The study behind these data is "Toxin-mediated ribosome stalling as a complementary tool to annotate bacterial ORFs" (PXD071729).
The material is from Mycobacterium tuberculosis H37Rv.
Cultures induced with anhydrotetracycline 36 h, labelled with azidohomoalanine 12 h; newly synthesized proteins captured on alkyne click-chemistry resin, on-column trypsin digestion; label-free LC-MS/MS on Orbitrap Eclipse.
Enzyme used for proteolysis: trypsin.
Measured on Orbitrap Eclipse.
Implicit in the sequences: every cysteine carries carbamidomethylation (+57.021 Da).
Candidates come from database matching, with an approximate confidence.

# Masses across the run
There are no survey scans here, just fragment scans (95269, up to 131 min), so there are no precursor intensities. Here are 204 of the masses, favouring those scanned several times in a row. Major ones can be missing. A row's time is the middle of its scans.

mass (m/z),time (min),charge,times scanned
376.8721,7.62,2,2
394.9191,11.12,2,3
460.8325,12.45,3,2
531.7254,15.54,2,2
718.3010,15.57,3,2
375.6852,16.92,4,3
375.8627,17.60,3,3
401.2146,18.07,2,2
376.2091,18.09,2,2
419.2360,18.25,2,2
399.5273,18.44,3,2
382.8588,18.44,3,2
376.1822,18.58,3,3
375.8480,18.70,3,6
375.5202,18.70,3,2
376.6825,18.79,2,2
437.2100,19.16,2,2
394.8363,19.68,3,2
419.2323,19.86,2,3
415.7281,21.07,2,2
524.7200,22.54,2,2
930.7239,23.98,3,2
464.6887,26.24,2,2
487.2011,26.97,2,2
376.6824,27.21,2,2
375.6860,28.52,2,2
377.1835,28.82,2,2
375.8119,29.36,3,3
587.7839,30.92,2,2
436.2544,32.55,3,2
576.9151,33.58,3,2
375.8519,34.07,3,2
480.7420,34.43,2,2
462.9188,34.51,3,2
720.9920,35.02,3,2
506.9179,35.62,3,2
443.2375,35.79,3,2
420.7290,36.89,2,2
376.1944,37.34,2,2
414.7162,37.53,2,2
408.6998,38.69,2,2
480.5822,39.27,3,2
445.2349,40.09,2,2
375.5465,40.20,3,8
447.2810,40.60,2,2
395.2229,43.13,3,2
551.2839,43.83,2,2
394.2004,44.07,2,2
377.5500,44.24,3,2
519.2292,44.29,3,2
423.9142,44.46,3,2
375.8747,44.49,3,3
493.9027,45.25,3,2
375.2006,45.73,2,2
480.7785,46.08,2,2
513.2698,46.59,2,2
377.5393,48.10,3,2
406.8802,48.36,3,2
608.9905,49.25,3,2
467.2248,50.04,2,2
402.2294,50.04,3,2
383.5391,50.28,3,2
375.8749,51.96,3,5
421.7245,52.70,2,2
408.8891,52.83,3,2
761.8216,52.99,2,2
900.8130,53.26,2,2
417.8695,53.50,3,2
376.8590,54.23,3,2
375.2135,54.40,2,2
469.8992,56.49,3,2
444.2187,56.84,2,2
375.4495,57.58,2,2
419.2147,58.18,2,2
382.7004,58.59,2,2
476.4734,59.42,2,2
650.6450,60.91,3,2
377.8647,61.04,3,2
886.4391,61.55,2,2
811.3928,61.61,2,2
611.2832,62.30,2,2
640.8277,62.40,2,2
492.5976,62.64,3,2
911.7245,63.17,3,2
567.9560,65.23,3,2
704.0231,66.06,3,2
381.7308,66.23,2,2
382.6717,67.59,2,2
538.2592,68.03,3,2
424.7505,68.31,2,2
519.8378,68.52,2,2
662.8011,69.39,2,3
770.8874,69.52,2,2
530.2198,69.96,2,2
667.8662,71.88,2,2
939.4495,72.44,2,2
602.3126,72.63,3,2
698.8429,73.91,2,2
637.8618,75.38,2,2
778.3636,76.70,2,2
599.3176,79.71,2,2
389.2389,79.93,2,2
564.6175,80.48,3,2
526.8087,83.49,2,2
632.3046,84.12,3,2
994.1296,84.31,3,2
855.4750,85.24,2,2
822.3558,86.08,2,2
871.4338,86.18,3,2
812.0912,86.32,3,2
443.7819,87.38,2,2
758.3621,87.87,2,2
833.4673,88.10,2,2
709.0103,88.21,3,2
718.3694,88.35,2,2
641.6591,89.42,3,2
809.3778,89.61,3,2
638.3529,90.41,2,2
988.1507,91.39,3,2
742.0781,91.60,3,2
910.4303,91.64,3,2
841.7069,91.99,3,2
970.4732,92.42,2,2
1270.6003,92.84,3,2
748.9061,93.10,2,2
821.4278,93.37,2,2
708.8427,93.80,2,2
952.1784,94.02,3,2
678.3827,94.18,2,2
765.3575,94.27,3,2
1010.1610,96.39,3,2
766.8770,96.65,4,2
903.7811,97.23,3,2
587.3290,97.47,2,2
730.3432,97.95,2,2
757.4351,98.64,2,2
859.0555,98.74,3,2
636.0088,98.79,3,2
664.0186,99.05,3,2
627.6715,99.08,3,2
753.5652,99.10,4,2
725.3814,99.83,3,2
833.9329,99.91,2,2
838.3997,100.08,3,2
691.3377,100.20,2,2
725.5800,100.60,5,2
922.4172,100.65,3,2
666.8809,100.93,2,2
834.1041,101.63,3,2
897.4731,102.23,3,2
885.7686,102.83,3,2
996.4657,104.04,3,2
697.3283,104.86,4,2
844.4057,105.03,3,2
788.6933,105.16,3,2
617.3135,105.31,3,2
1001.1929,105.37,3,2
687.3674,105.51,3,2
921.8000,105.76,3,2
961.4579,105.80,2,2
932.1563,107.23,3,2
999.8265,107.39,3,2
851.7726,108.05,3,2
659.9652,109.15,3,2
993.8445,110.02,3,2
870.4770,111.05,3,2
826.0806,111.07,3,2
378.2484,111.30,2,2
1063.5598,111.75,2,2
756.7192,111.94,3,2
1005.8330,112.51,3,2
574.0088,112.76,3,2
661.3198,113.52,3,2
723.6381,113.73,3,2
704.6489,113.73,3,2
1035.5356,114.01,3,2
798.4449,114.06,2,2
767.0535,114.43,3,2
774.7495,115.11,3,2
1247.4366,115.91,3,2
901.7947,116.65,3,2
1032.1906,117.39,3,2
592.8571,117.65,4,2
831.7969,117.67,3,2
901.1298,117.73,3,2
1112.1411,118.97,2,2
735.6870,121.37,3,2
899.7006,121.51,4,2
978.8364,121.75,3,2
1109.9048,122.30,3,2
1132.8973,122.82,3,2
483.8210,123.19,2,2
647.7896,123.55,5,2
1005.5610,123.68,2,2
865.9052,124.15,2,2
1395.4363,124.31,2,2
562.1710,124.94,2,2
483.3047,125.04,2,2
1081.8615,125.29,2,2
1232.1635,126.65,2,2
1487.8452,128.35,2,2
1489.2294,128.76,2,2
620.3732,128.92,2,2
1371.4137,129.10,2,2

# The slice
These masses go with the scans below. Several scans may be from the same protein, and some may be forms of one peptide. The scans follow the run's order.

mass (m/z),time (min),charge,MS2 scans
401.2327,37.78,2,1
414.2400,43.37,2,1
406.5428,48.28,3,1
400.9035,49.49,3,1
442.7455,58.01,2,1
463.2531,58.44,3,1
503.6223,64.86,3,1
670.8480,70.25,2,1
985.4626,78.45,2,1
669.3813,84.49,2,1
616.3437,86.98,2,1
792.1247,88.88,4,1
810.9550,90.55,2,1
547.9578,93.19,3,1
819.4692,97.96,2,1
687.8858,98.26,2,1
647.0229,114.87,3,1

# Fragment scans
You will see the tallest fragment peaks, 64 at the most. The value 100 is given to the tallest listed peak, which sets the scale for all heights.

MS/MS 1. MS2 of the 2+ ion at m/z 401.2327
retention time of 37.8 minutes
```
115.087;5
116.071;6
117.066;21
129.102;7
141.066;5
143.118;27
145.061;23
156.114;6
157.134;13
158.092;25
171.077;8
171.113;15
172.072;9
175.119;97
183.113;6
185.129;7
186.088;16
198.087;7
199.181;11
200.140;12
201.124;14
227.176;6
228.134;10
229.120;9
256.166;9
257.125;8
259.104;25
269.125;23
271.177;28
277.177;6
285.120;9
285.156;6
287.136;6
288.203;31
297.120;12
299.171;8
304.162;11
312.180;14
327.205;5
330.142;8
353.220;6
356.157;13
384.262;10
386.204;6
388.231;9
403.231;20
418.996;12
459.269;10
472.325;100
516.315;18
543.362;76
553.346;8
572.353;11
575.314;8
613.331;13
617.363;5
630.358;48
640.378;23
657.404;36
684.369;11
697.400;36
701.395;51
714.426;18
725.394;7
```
Fragment ions: 117.07 -> a2 | 145.06 -> b2 | 157.13 -> int AL-28 | 158.09 -> y1-17 | 172.07 -> int GN | 175.12 -> y1 | 185.13 -> int AL | 186.09 -> int NA | 199.18 -> int LL-28 | 227.18 -> int LL | 256.17 -> int AAL | 257.13 -> int NAA | 259.10 -> b3 | 271.18 -> y2-17 | 288.20 -> y2 | 330.14 -> b4 | 384.26 -> y3-17 | 472.33 -> y4 | 543.36 -> y5 | 640.38 -> y6-17 | 657.40 -> y6 | 697.40 -> y7-17 | 714.43 -> y7
First choice: SGNAALLR (confidence 0.99)
From: Gamma-glutamyl phosphate reductase (proA, P9WHV1)
Further peaks fit a co-eluting peptide: VANLVER (2+, m/z 400.73): 171.11 -> b2 | 285.16 -> b3 | 304.16 -> y2 | 403.23 -> y3 | 516.32 -> y4 | 630.36 -> y5 | 701.40 -> y6

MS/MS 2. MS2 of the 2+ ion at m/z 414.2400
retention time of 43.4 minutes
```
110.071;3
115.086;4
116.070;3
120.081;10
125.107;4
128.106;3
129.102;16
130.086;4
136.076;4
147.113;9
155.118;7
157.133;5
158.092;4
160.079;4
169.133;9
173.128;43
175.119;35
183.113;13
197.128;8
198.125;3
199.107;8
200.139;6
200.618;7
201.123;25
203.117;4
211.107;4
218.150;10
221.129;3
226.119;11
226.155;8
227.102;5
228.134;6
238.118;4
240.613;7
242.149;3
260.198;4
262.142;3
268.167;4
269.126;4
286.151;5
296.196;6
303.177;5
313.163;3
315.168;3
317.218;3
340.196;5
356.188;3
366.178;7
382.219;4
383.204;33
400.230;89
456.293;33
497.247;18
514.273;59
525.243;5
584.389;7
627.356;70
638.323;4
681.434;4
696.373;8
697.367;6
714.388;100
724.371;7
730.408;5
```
Fragment ions: 158.09 -> y1-17 | 173.13 -> a2 | 175.12 -> y1 | 183.11 -> b2-18 | 198.13 -> int PQ-28 | 200.14 -> int LN-28 | 201.12 -> b2 | 226.12 -> int PQ | 228.13 -> int LN | 286.15 -> y2-17 | 296.20 -> b3-18 | 303.18 -> y2 | 315.17 -> int SLN | 382.22 -> y3-18 | 383.20 -> y3-17 | 400.23 -> y3 | 497.25 -> y4-17 | 514.27 -> y4 | 627.36 -> y5 | 696.37 -> y6-18 | 697.37 -> y6-17 | 714.39 -> y6
First choice: LSLNPQR (confidence 0.99)
From: Gamma-glutamyl phosphate reductase (proA, P9WHV1)

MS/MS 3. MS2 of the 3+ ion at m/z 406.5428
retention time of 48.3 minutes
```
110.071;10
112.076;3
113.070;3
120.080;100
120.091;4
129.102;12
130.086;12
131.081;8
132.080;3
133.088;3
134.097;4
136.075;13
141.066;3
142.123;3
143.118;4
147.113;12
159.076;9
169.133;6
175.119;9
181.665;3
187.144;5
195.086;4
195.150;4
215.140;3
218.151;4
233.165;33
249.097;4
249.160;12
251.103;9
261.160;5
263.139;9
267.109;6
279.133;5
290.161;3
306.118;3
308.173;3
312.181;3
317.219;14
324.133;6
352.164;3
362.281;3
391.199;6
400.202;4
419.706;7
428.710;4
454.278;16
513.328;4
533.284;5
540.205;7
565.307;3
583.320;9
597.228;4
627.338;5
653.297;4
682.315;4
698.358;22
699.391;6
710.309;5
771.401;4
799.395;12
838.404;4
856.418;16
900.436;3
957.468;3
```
Fragment ions: 110.07 -> imm(H) | 120.08 -> imm(F) | 129.10 -> y1-18 | 130.09 -> y1-17 | 131.08 -> int TG-28 | 141.07 -> int TG-18 | 147.11 -> y1 | 159.08 -> int TG | 187.14 -> int LT-28 | 195.09 -> int HG | 215.14 -> int LT | 233.17 -> a2 | 249.10 -> int EH-18 | 261.16 -> b2 | 267.11 -> int EH | 306.12 -> int EHG-18 | 308.17 -> int HGL | 317.22 -> y3 | 324.13 -> int EHG | 391.20 -> y7-18(2+) | 400.20 -> y7(2+) | 419.71 -> y8-18(2+) | 428.71 -> y8(2+) | 454.28 -> y4 | 565.31 -> y5-18 | 583.32 -> y5 | 799.40 -> y7 | 838.40 -> y8-18 | 856.42 -> y8 | 957.47 -> y9
First choice: FLTGTDEHGLK (confidence 0.99)
From: Methionine--tRNA ligase (metG, P9WFU5)

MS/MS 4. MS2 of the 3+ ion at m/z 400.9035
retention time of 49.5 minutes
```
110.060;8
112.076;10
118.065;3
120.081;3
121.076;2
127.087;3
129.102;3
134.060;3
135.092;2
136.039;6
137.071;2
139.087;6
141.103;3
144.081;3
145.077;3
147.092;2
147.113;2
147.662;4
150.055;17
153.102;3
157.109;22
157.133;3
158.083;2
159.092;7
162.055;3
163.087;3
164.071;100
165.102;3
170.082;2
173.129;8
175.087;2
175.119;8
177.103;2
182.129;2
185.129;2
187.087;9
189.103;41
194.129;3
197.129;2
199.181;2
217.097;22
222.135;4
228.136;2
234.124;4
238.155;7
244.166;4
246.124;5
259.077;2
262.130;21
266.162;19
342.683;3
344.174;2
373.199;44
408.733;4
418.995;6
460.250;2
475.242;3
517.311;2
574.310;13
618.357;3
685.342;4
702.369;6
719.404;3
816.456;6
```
Fragment ions: 157.11 -> y1-18 | 157.13 -> a2 | 175.12 -> y1 | 185.13 -> b2 | 244.17 -> a3 | 408.73 -> y7(2+) | 517.31 -> y4 | 618.36 -> y5 | 719.40 -> y6 | 816.46 -> y7
First choice: LASLPTTVKDR (confidence 0.90)
From: Gamma-glutamyl phosphate reductase (proA, P9WHV1)

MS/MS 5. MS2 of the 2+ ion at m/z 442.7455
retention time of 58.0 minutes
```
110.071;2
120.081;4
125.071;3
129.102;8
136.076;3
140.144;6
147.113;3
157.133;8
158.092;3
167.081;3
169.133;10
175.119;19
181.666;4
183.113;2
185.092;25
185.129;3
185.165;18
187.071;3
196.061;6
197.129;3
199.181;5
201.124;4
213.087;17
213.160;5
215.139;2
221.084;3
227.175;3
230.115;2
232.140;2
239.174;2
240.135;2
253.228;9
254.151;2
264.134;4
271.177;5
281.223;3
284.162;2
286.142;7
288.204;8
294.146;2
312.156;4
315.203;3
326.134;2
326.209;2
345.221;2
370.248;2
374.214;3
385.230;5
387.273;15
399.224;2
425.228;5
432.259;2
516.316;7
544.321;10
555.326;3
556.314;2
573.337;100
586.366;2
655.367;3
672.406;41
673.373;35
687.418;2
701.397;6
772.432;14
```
Fragment ions: 158.09 -> y1-17 | 169.13 -> int PV-28 | 175.12 -> y1 | 185.09 -> a2 | 185.17 -> int VL-28 | 187.07 -> int GE | 197.13 -> int PV | 213.09 -> b2 | 213.16 -> int VL | 254.15 -> int PVG | 271.18 -> y2-17 | 284.16 -> a3 | 286.14 -> int VGE | 288.20 -> y2 | 294.15 -> b3-18 | 312.16 -> b3 | 370.25 -> y3-17 | 385.23 -> y7(2+) | 387.27 -> y3 | 399.22 -> int GEVL | 516.32 -> y4 | 555.33 -> y5-18 | 556.31 -> y5-17 | 573.34 -> y5 | 672.41 -> y6
First choice: DPVGEVLR (confidence 0.99)
From: Gamma-glutamyl phosphate reductase (proA, P9WHV1)

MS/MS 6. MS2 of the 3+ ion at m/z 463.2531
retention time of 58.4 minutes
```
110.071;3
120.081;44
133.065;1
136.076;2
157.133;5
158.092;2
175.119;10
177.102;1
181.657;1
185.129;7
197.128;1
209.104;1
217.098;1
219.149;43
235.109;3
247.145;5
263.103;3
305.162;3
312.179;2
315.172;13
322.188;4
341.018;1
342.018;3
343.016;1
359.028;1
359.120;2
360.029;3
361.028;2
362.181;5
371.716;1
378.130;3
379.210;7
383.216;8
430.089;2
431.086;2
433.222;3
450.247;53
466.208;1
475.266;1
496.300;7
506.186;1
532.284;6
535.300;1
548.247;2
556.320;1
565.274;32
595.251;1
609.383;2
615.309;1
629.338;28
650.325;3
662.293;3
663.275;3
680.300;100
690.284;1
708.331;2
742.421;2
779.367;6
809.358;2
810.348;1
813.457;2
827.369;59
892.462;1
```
Fragment ions: 110.07 -> imm(H) | 157.13 -> a2 | 158.09 -> y1-17 | 175.12 -> y1 | 185.13 -> b2 | 312.18 -> y2 | 322.19 -> b3 | 383.22 -> y3 | 496.30 -> y4 | 535.30 -> b6 | 609.38 -> y5 | 650.33 -> b7 | 779.37 -> b8 | 892.46 -> b9
First choice: ALHAAADELLAHR (confidence 0.90)
From: Gamma-glutamyl phosphate reductase (proA, P9WHV1)
Further peaks fit a co-eluting peptide: VFDDAGFR (2+, m/z 463.72): 247.15 -> b2 | 379.21 -> y3 | 450.25 -> y4 | 565.27 -> y5 | 680.30 -> y6 | 827.37 -> y7

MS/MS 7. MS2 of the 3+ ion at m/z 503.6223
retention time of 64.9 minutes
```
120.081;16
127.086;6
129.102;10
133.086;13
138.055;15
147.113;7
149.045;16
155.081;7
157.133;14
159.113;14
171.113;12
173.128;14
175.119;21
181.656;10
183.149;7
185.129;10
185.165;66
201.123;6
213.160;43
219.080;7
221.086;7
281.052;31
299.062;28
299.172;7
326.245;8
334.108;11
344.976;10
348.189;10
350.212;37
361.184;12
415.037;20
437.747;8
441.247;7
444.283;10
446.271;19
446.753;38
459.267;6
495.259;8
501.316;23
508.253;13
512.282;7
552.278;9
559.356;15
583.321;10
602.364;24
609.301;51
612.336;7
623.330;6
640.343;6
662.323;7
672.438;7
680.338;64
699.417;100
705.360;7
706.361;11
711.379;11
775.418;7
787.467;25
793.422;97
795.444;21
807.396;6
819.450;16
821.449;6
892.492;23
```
Fragment ions: 171.11 -> b2 | 175.12 -> y1 | 299.17 -> b3 | 350.21 -> y7(2+) | 441.25 -> b5 | 495.26 -> b6-17 | 501.32 -> y5 | 512.28 -> b6 | 583.32 -> b7 | 602.36 -> y6 | 699.42 -> y7 | 711.38 -> b9 | 793.42 -> b10-17
First choice: VAQAAAAAGVPTAALAR (confidence 0.99)
From: Methionine--tRNA ligase (metG, P9WFU5)

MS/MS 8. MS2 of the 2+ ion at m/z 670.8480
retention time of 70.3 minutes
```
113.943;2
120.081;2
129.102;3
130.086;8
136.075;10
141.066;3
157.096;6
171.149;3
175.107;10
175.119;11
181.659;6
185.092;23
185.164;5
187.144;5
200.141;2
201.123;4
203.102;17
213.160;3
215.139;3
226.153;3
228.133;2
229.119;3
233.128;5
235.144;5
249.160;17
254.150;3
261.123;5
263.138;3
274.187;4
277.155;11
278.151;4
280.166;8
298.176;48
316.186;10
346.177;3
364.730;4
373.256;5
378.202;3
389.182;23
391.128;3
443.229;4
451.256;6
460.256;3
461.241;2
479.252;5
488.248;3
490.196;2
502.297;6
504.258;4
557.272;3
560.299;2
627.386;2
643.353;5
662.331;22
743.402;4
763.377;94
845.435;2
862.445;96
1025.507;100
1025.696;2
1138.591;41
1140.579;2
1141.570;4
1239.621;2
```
Fragment ions: 136.08 -> imm(Y) | 175.11 -> a2 | 175.12 -> y1 | 185.09 -> b2-18 | 187.14 -> int TL-28 | 201.12 -> int VT | 203.10 -> b2 | 215.14 -> int TL | 229.12 -> int EV | 235.14 -> int YV-28 | 249.16 -> int LY-28 | 263.14 -> int YV | 274.19 -> y2 | 277.16 -> int LY | 298.18 -> b3-18 | 316.19 -> b3 | 373.26 -> y3 | 378.20 -> int TLY | 391.13 -> int TCE | 451.26 -> a4 | 461.24 -> b4-18 | 479.25 -> b4 | 490.20 -> int VTCE | 502.30 -> y4 | 504.26 -> y8-18(2+) | 662.33 -> y5 | 763.38 -> y6 | 862.45 -> y7 | 1025.51 -> y8 | 1138.59 -> y9
First choice: TTLYVTCEVVR (confidence 0.99)
From: Methionine--tRNA ligase (metG, P9WFU5)

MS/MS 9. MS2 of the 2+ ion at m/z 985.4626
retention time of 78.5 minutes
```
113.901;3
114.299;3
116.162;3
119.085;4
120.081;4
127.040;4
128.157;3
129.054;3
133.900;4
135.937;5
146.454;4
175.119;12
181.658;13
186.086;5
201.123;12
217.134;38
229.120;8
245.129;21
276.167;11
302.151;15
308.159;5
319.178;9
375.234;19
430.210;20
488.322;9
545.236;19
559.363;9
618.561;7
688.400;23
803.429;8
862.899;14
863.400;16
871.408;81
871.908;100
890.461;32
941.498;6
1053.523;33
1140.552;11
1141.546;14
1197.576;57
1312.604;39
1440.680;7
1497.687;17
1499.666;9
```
Fragment ions: 120.08 -> imm(F) | 175.12 -> y1 | 186.09 -> int GQ | 201.12 -> a2 | 217.13 -> int PF-28 | 229.12 -> b2 | 245.13 -> int PF | 276.17 -> y2 | 302.15 -> int PFG | 308.16 -> b3-18 | 375.23 -> y3 | 430.21 -> int PFGQ | 488.32 -> y4 | 545.24 -> int PFGQD | 559.36 -> y5 | 688.40 -> y6 | 803.43 -> y7 | 862.90 -> y16-17(2+) | 863.40 -> y16-17(2+) M+1 | 871.41 -> y16(2+) | 871.91 -> y16(2+) M+1 | 890.46 -> y8 | 1053.52 -> y9 | 1140.55 -> y10 | 1141.55 -> y10 M+1 | 1197.58 -> y11 | 1312.60 -> y12 | 1497.69 -> y14
First choice: EVPFGQDGSYSDEAIVTR (confidence 0.99)
From: Methionine--tRNA ligase (metG, P9WFU5)

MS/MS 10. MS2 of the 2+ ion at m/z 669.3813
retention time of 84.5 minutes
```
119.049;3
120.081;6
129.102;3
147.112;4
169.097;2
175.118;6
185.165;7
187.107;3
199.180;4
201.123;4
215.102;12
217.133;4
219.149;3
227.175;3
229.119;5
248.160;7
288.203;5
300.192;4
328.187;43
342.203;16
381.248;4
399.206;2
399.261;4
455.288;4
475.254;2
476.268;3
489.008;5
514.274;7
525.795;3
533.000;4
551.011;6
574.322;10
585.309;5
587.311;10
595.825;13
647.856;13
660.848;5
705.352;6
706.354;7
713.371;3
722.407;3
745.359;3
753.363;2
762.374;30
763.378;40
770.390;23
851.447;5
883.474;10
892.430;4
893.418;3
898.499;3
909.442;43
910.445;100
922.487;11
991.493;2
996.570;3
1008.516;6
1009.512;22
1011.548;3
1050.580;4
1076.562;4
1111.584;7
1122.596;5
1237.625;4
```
Fragment ions: 175.12 -> y1 | 199.18 -> a2 | 227.18 -> b2 | 342.20 -> b3 | 455.29 -> b4 | 514.27 -> y4 | 585.31 -> y5 | 713.37 -> y6 | 753.36 -> y7-17 | 770.39 -> y7 | 883.47 -> y8 | 1111.58 -> y10
First choice: ILDLLGQAPNQR (confidence 0.99)
From: Methionine--tRNA ligase (metG, P9WFU5)
Further peaks fit a co-eluting peptide: VDLVFGSNSELR (2+, m/z 668.35): 215.10 -> b2 | 288.20 -> y2 | 328.19 -> b3 | 574.32 -> b5 | 705.35 -> y6 | 762.37 -> y7 | 909.44 -> y8 | 1008.52 -> y9

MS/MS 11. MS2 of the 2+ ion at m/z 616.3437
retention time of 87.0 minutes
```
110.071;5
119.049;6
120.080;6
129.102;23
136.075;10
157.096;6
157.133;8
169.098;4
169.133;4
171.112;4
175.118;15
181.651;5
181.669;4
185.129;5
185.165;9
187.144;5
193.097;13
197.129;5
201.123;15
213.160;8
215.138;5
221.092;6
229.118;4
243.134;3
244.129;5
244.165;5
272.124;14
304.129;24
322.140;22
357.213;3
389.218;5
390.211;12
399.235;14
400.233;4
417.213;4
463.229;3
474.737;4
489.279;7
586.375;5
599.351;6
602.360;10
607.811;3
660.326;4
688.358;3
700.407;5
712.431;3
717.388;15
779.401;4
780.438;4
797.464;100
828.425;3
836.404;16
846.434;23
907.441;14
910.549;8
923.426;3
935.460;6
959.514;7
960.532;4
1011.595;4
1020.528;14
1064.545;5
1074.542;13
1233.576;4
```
Fragment ions: 136.08 -> imm(Y) | 175.12 -> y1 | 193.10 -> a2 | 221.09 -> b2 | 304.13 -> b3-18 | 322.14 -> b3 | 399.24 -> y7(2+) | 417.21 -> b4-18 | 700.41 -> y6 | 780.44 -> y7-17 | 797.46 -> y7 | 910.55 -> y8 | 1011.60 -> y9
First choice: GYTLPNGLQLR (confidence 0.99)
From: Gamma-glutamyl phosphate reductase (proA, P9WHV1)

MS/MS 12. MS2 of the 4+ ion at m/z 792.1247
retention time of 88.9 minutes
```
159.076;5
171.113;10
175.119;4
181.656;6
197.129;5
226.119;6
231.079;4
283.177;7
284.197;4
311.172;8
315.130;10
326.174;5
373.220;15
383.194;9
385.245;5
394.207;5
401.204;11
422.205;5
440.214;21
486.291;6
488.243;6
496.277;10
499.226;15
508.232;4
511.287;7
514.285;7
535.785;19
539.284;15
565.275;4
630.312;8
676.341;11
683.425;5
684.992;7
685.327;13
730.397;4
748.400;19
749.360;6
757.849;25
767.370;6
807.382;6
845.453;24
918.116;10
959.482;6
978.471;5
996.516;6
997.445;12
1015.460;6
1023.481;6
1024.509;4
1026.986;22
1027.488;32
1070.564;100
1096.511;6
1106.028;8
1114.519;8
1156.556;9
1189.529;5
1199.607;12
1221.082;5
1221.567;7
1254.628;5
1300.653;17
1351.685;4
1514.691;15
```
Fragment ions: -
First choice: no confident match

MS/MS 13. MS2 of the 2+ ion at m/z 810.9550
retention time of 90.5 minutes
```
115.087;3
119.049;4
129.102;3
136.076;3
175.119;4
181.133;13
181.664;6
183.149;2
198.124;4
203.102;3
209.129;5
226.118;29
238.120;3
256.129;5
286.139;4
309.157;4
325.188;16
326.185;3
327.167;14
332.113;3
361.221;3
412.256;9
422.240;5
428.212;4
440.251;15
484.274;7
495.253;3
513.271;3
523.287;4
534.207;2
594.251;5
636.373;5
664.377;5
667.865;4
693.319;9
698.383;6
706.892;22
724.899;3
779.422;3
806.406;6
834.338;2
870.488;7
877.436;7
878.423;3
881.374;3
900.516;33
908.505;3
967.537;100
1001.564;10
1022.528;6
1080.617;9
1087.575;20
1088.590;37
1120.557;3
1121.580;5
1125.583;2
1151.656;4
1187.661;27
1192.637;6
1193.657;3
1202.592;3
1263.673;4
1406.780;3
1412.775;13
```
Fragment ions: 175.12 -> y1 | 238.12 -> int TPG-18 | 256.13 -> int TPG | 327.17 -> int PGTA | 440.25 -> int PGTAL | 484.27 -> y9(2+) | 523.29 -> b6-18 | 636.37 -> b7-18 | 870.49 -> y8 | 967.54 -> y9 | 1080.62 -> y10 | 1151.66 -> y11 | 1406.78 -> y14
First choice: LTPGTALPPPTGVFPR (confidence 0.90)
From: Methionine--tRNA ligase (metG, P9WFU5)
Further peaks fit a co-eluting peptide: GDLAAAVDKDGTAFLR (2+, m/z 810.42): 286.14 -> b3 | 428.21 -> b5 | 664.38 -> y6 | 1022.53 -> y9 | 1192.64 -> y11 | 1263.67 -> y12

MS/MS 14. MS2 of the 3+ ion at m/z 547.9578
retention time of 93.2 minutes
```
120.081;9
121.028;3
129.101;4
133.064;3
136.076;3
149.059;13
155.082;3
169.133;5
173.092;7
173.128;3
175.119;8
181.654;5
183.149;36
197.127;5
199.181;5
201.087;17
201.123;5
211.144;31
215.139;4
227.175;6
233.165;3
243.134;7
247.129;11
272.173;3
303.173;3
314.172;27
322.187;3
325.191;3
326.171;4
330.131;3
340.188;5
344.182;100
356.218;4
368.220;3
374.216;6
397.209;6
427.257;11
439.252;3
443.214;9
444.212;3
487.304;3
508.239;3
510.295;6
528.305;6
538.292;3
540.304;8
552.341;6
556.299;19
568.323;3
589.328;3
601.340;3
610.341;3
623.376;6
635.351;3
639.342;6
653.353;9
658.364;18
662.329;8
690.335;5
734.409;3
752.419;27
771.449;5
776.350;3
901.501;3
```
Fragment ions: 175.12 -> y1 | 303.17 -> y2 | 374.22 -> y3 | 444.21 -> b4 | 487.30 -> y4 | 601.34 -> y5 | 658.36 -> y6 | 771.45 -> y7
First choice: INTDLANELGNLAQR (confidence 0.85); ITNDLANELGNLAQR (confidence 0.05)
The order of two neighbouring residues is in doubt.
From: Methionine--tRNA ligase (metG, P9WFU5)
Further peaks fit a co-eluting peptide: AEILEPVPLD (2+, m/z 548.30): 201.09 -> b2 | 247.13 -> y2 | 314.17 -> b3 | 344.18 -> y3 | 427.26 -> b4 | 540.30 -> y5 | 556.30 -> b5 | 653.35 -> b6 | 752.42 -> b7

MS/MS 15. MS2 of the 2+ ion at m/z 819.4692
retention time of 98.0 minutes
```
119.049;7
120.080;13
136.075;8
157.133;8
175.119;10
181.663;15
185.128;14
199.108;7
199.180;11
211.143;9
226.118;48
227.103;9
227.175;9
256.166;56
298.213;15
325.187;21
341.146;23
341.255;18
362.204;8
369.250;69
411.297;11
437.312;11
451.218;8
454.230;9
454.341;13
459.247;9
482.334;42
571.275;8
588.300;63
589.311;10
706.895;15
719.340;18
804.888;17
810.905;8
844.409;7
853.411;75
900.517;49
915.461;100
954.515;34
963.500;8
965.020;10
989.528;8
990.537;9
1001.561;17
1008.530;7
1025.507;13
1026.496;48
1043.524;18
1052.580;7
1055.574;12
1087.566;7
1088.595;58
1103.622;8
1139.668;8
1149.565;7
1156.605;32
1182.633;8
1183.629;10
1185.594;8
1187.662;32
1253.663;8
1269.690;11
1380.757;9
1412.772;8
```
Fragment ions: 157.13 -> a2 | 185.13 -> b2 | 199.11 -> int PE-28 | 199.18 -> int LL-28 | 226.12 -> int QP | 227.10 -> int PE | 227.18 -> int LL | 256.17 -> b3 | 298.21 -> int ALL | 325.19 -> int QPV | 341.26 -> a4 | 362.20 -> y4 | 369.25 -> b4 | 411.30 -> int ALLI | 454.34 -> a5 | 482.33 -> b5 | 571.28 -> y6-17 | 588.30 -> y6 | 719.34 -> y7 | 915.46 -> y9 | 1025.51 -> y10-18 | 1026.50 -> y10-17 | 1043.52 -> y10 | 1156.61 -> y11 | 1269.69 -> y12
First choice: IAALLIQPVMPESAGK (confidence 0.99)
From: Methionine--tRNA ligase (metG, P9WFU5)

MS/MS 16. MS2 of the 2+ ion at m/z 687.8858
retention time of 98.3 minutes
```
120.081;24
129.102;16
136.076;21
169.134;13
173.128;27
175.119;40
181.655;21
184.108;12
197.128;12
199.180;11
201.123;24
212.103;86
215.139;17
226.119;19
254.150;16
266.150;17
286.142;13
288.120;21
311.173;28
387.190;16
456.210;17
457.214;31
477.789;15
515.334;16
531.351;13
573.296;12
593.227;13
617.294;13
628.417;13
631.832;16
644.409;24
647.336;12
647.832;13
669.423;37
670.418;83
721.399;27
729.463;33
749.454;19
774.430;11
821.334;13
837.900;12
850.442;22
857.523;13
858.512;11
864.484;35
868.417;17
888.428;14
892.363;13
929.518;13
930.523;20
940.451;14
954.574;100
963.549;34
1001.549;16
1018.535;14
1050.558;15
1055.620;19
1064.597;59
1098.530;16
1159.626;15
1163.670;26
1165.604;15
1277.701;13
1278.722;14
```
Fragment ions: 120.08 -> imm(F) | 129.10 -> y1-18 | 184.11 -> a2 | 212.10 -> b2 | 286.14 -> int VDA | 311.17 -> b3 | 387.19 -> int TVDA | 531.35 -> y5 | 749.45 -> y7 | 864.48 -> y8 | 963.55 -> y9 | 1064.60 -> y10 | 1163.67 -> y11 | 1277.70 -> y12
First choice: PNVTVDAFGLTLK (confidence 0.99)
From: Gamma-glutamyl phosphate reductase (proA, P9WHV1)

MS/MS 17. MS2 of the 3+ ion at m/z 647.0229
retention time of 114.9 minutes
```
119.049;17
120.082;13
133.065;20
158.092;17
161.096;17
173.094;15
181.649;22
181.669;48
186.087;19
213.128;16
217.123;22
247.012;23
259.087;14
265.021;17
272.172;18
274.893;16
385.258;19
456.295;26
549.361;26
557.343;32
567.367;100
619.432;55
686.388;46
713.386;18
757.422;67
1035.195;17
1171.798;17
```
Fragment ions: 158.09 -> a2 | 186.09 -> b2 | 272.17 -> y2 | 385.26 -> y3 | 456.30 -> y4 | 557.34 -> y5 | 686.39 -> y6 | 713.39 -> b7 | 757.42 -> y7
First choice: NAAETLLVDAAIAETALPR (confidence 0.90)
From: Gamma-glutamyl phosphate reductase (proA, P9WHV1)

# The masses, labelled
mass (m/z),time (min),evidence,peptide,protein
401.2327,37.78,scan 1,SGNAALLR,proA
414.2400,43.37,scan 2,LSLNPQR,proA
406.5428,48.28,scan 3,FLTGTDEHGLK,metG
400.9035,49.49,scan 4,LASLPTTVKDR,proA
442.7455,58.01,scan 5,DPVGEVLR,proA
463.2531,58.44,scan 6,ALHAAADELLAHR,proA
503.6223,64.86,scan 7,VAQAAAAAGVPTAALAR,metG
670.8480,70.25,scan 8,TTLYVTCEVVR,metG
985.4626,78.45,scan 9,EVPFGQDGSYSDEAIVTR,metG
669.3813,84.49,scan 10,ILDLLGQAPNQR,metG
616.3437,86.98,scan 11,GYTLPNGLQLR,proA
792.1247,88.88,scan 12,not assigned,-
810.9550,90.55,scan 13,LTPGTALPPPTGVFPR,metG
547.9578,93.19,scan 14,INTDLANELGNLAQR,metG
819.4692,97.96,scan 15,IAALLIQPVMPESAGK,metG
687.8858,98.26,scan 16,PNVTVDAFGLTLK,proA
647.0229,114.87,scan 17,NAAETLLVDAAIAETALPR,proA

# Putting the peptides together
- Scans 1, 2, 4, 5, 6, 11, 16 and 17: 8 peptides of Gamma-glutamyl phosphate reductase (proA, P9WHV1). These scans cover residues 29-52, 79-85, 101-119, 136-156 and 267-285 of its 415 residues.
- Scans 3, 7, 8, 9, 10, 13, 14 and 15: 8 peptides of Methionine--tRNA ligase (metG, P9WFU5). These scans cover residues 44-71, 329-361, 447-485 and 494-509 of its 519 residues.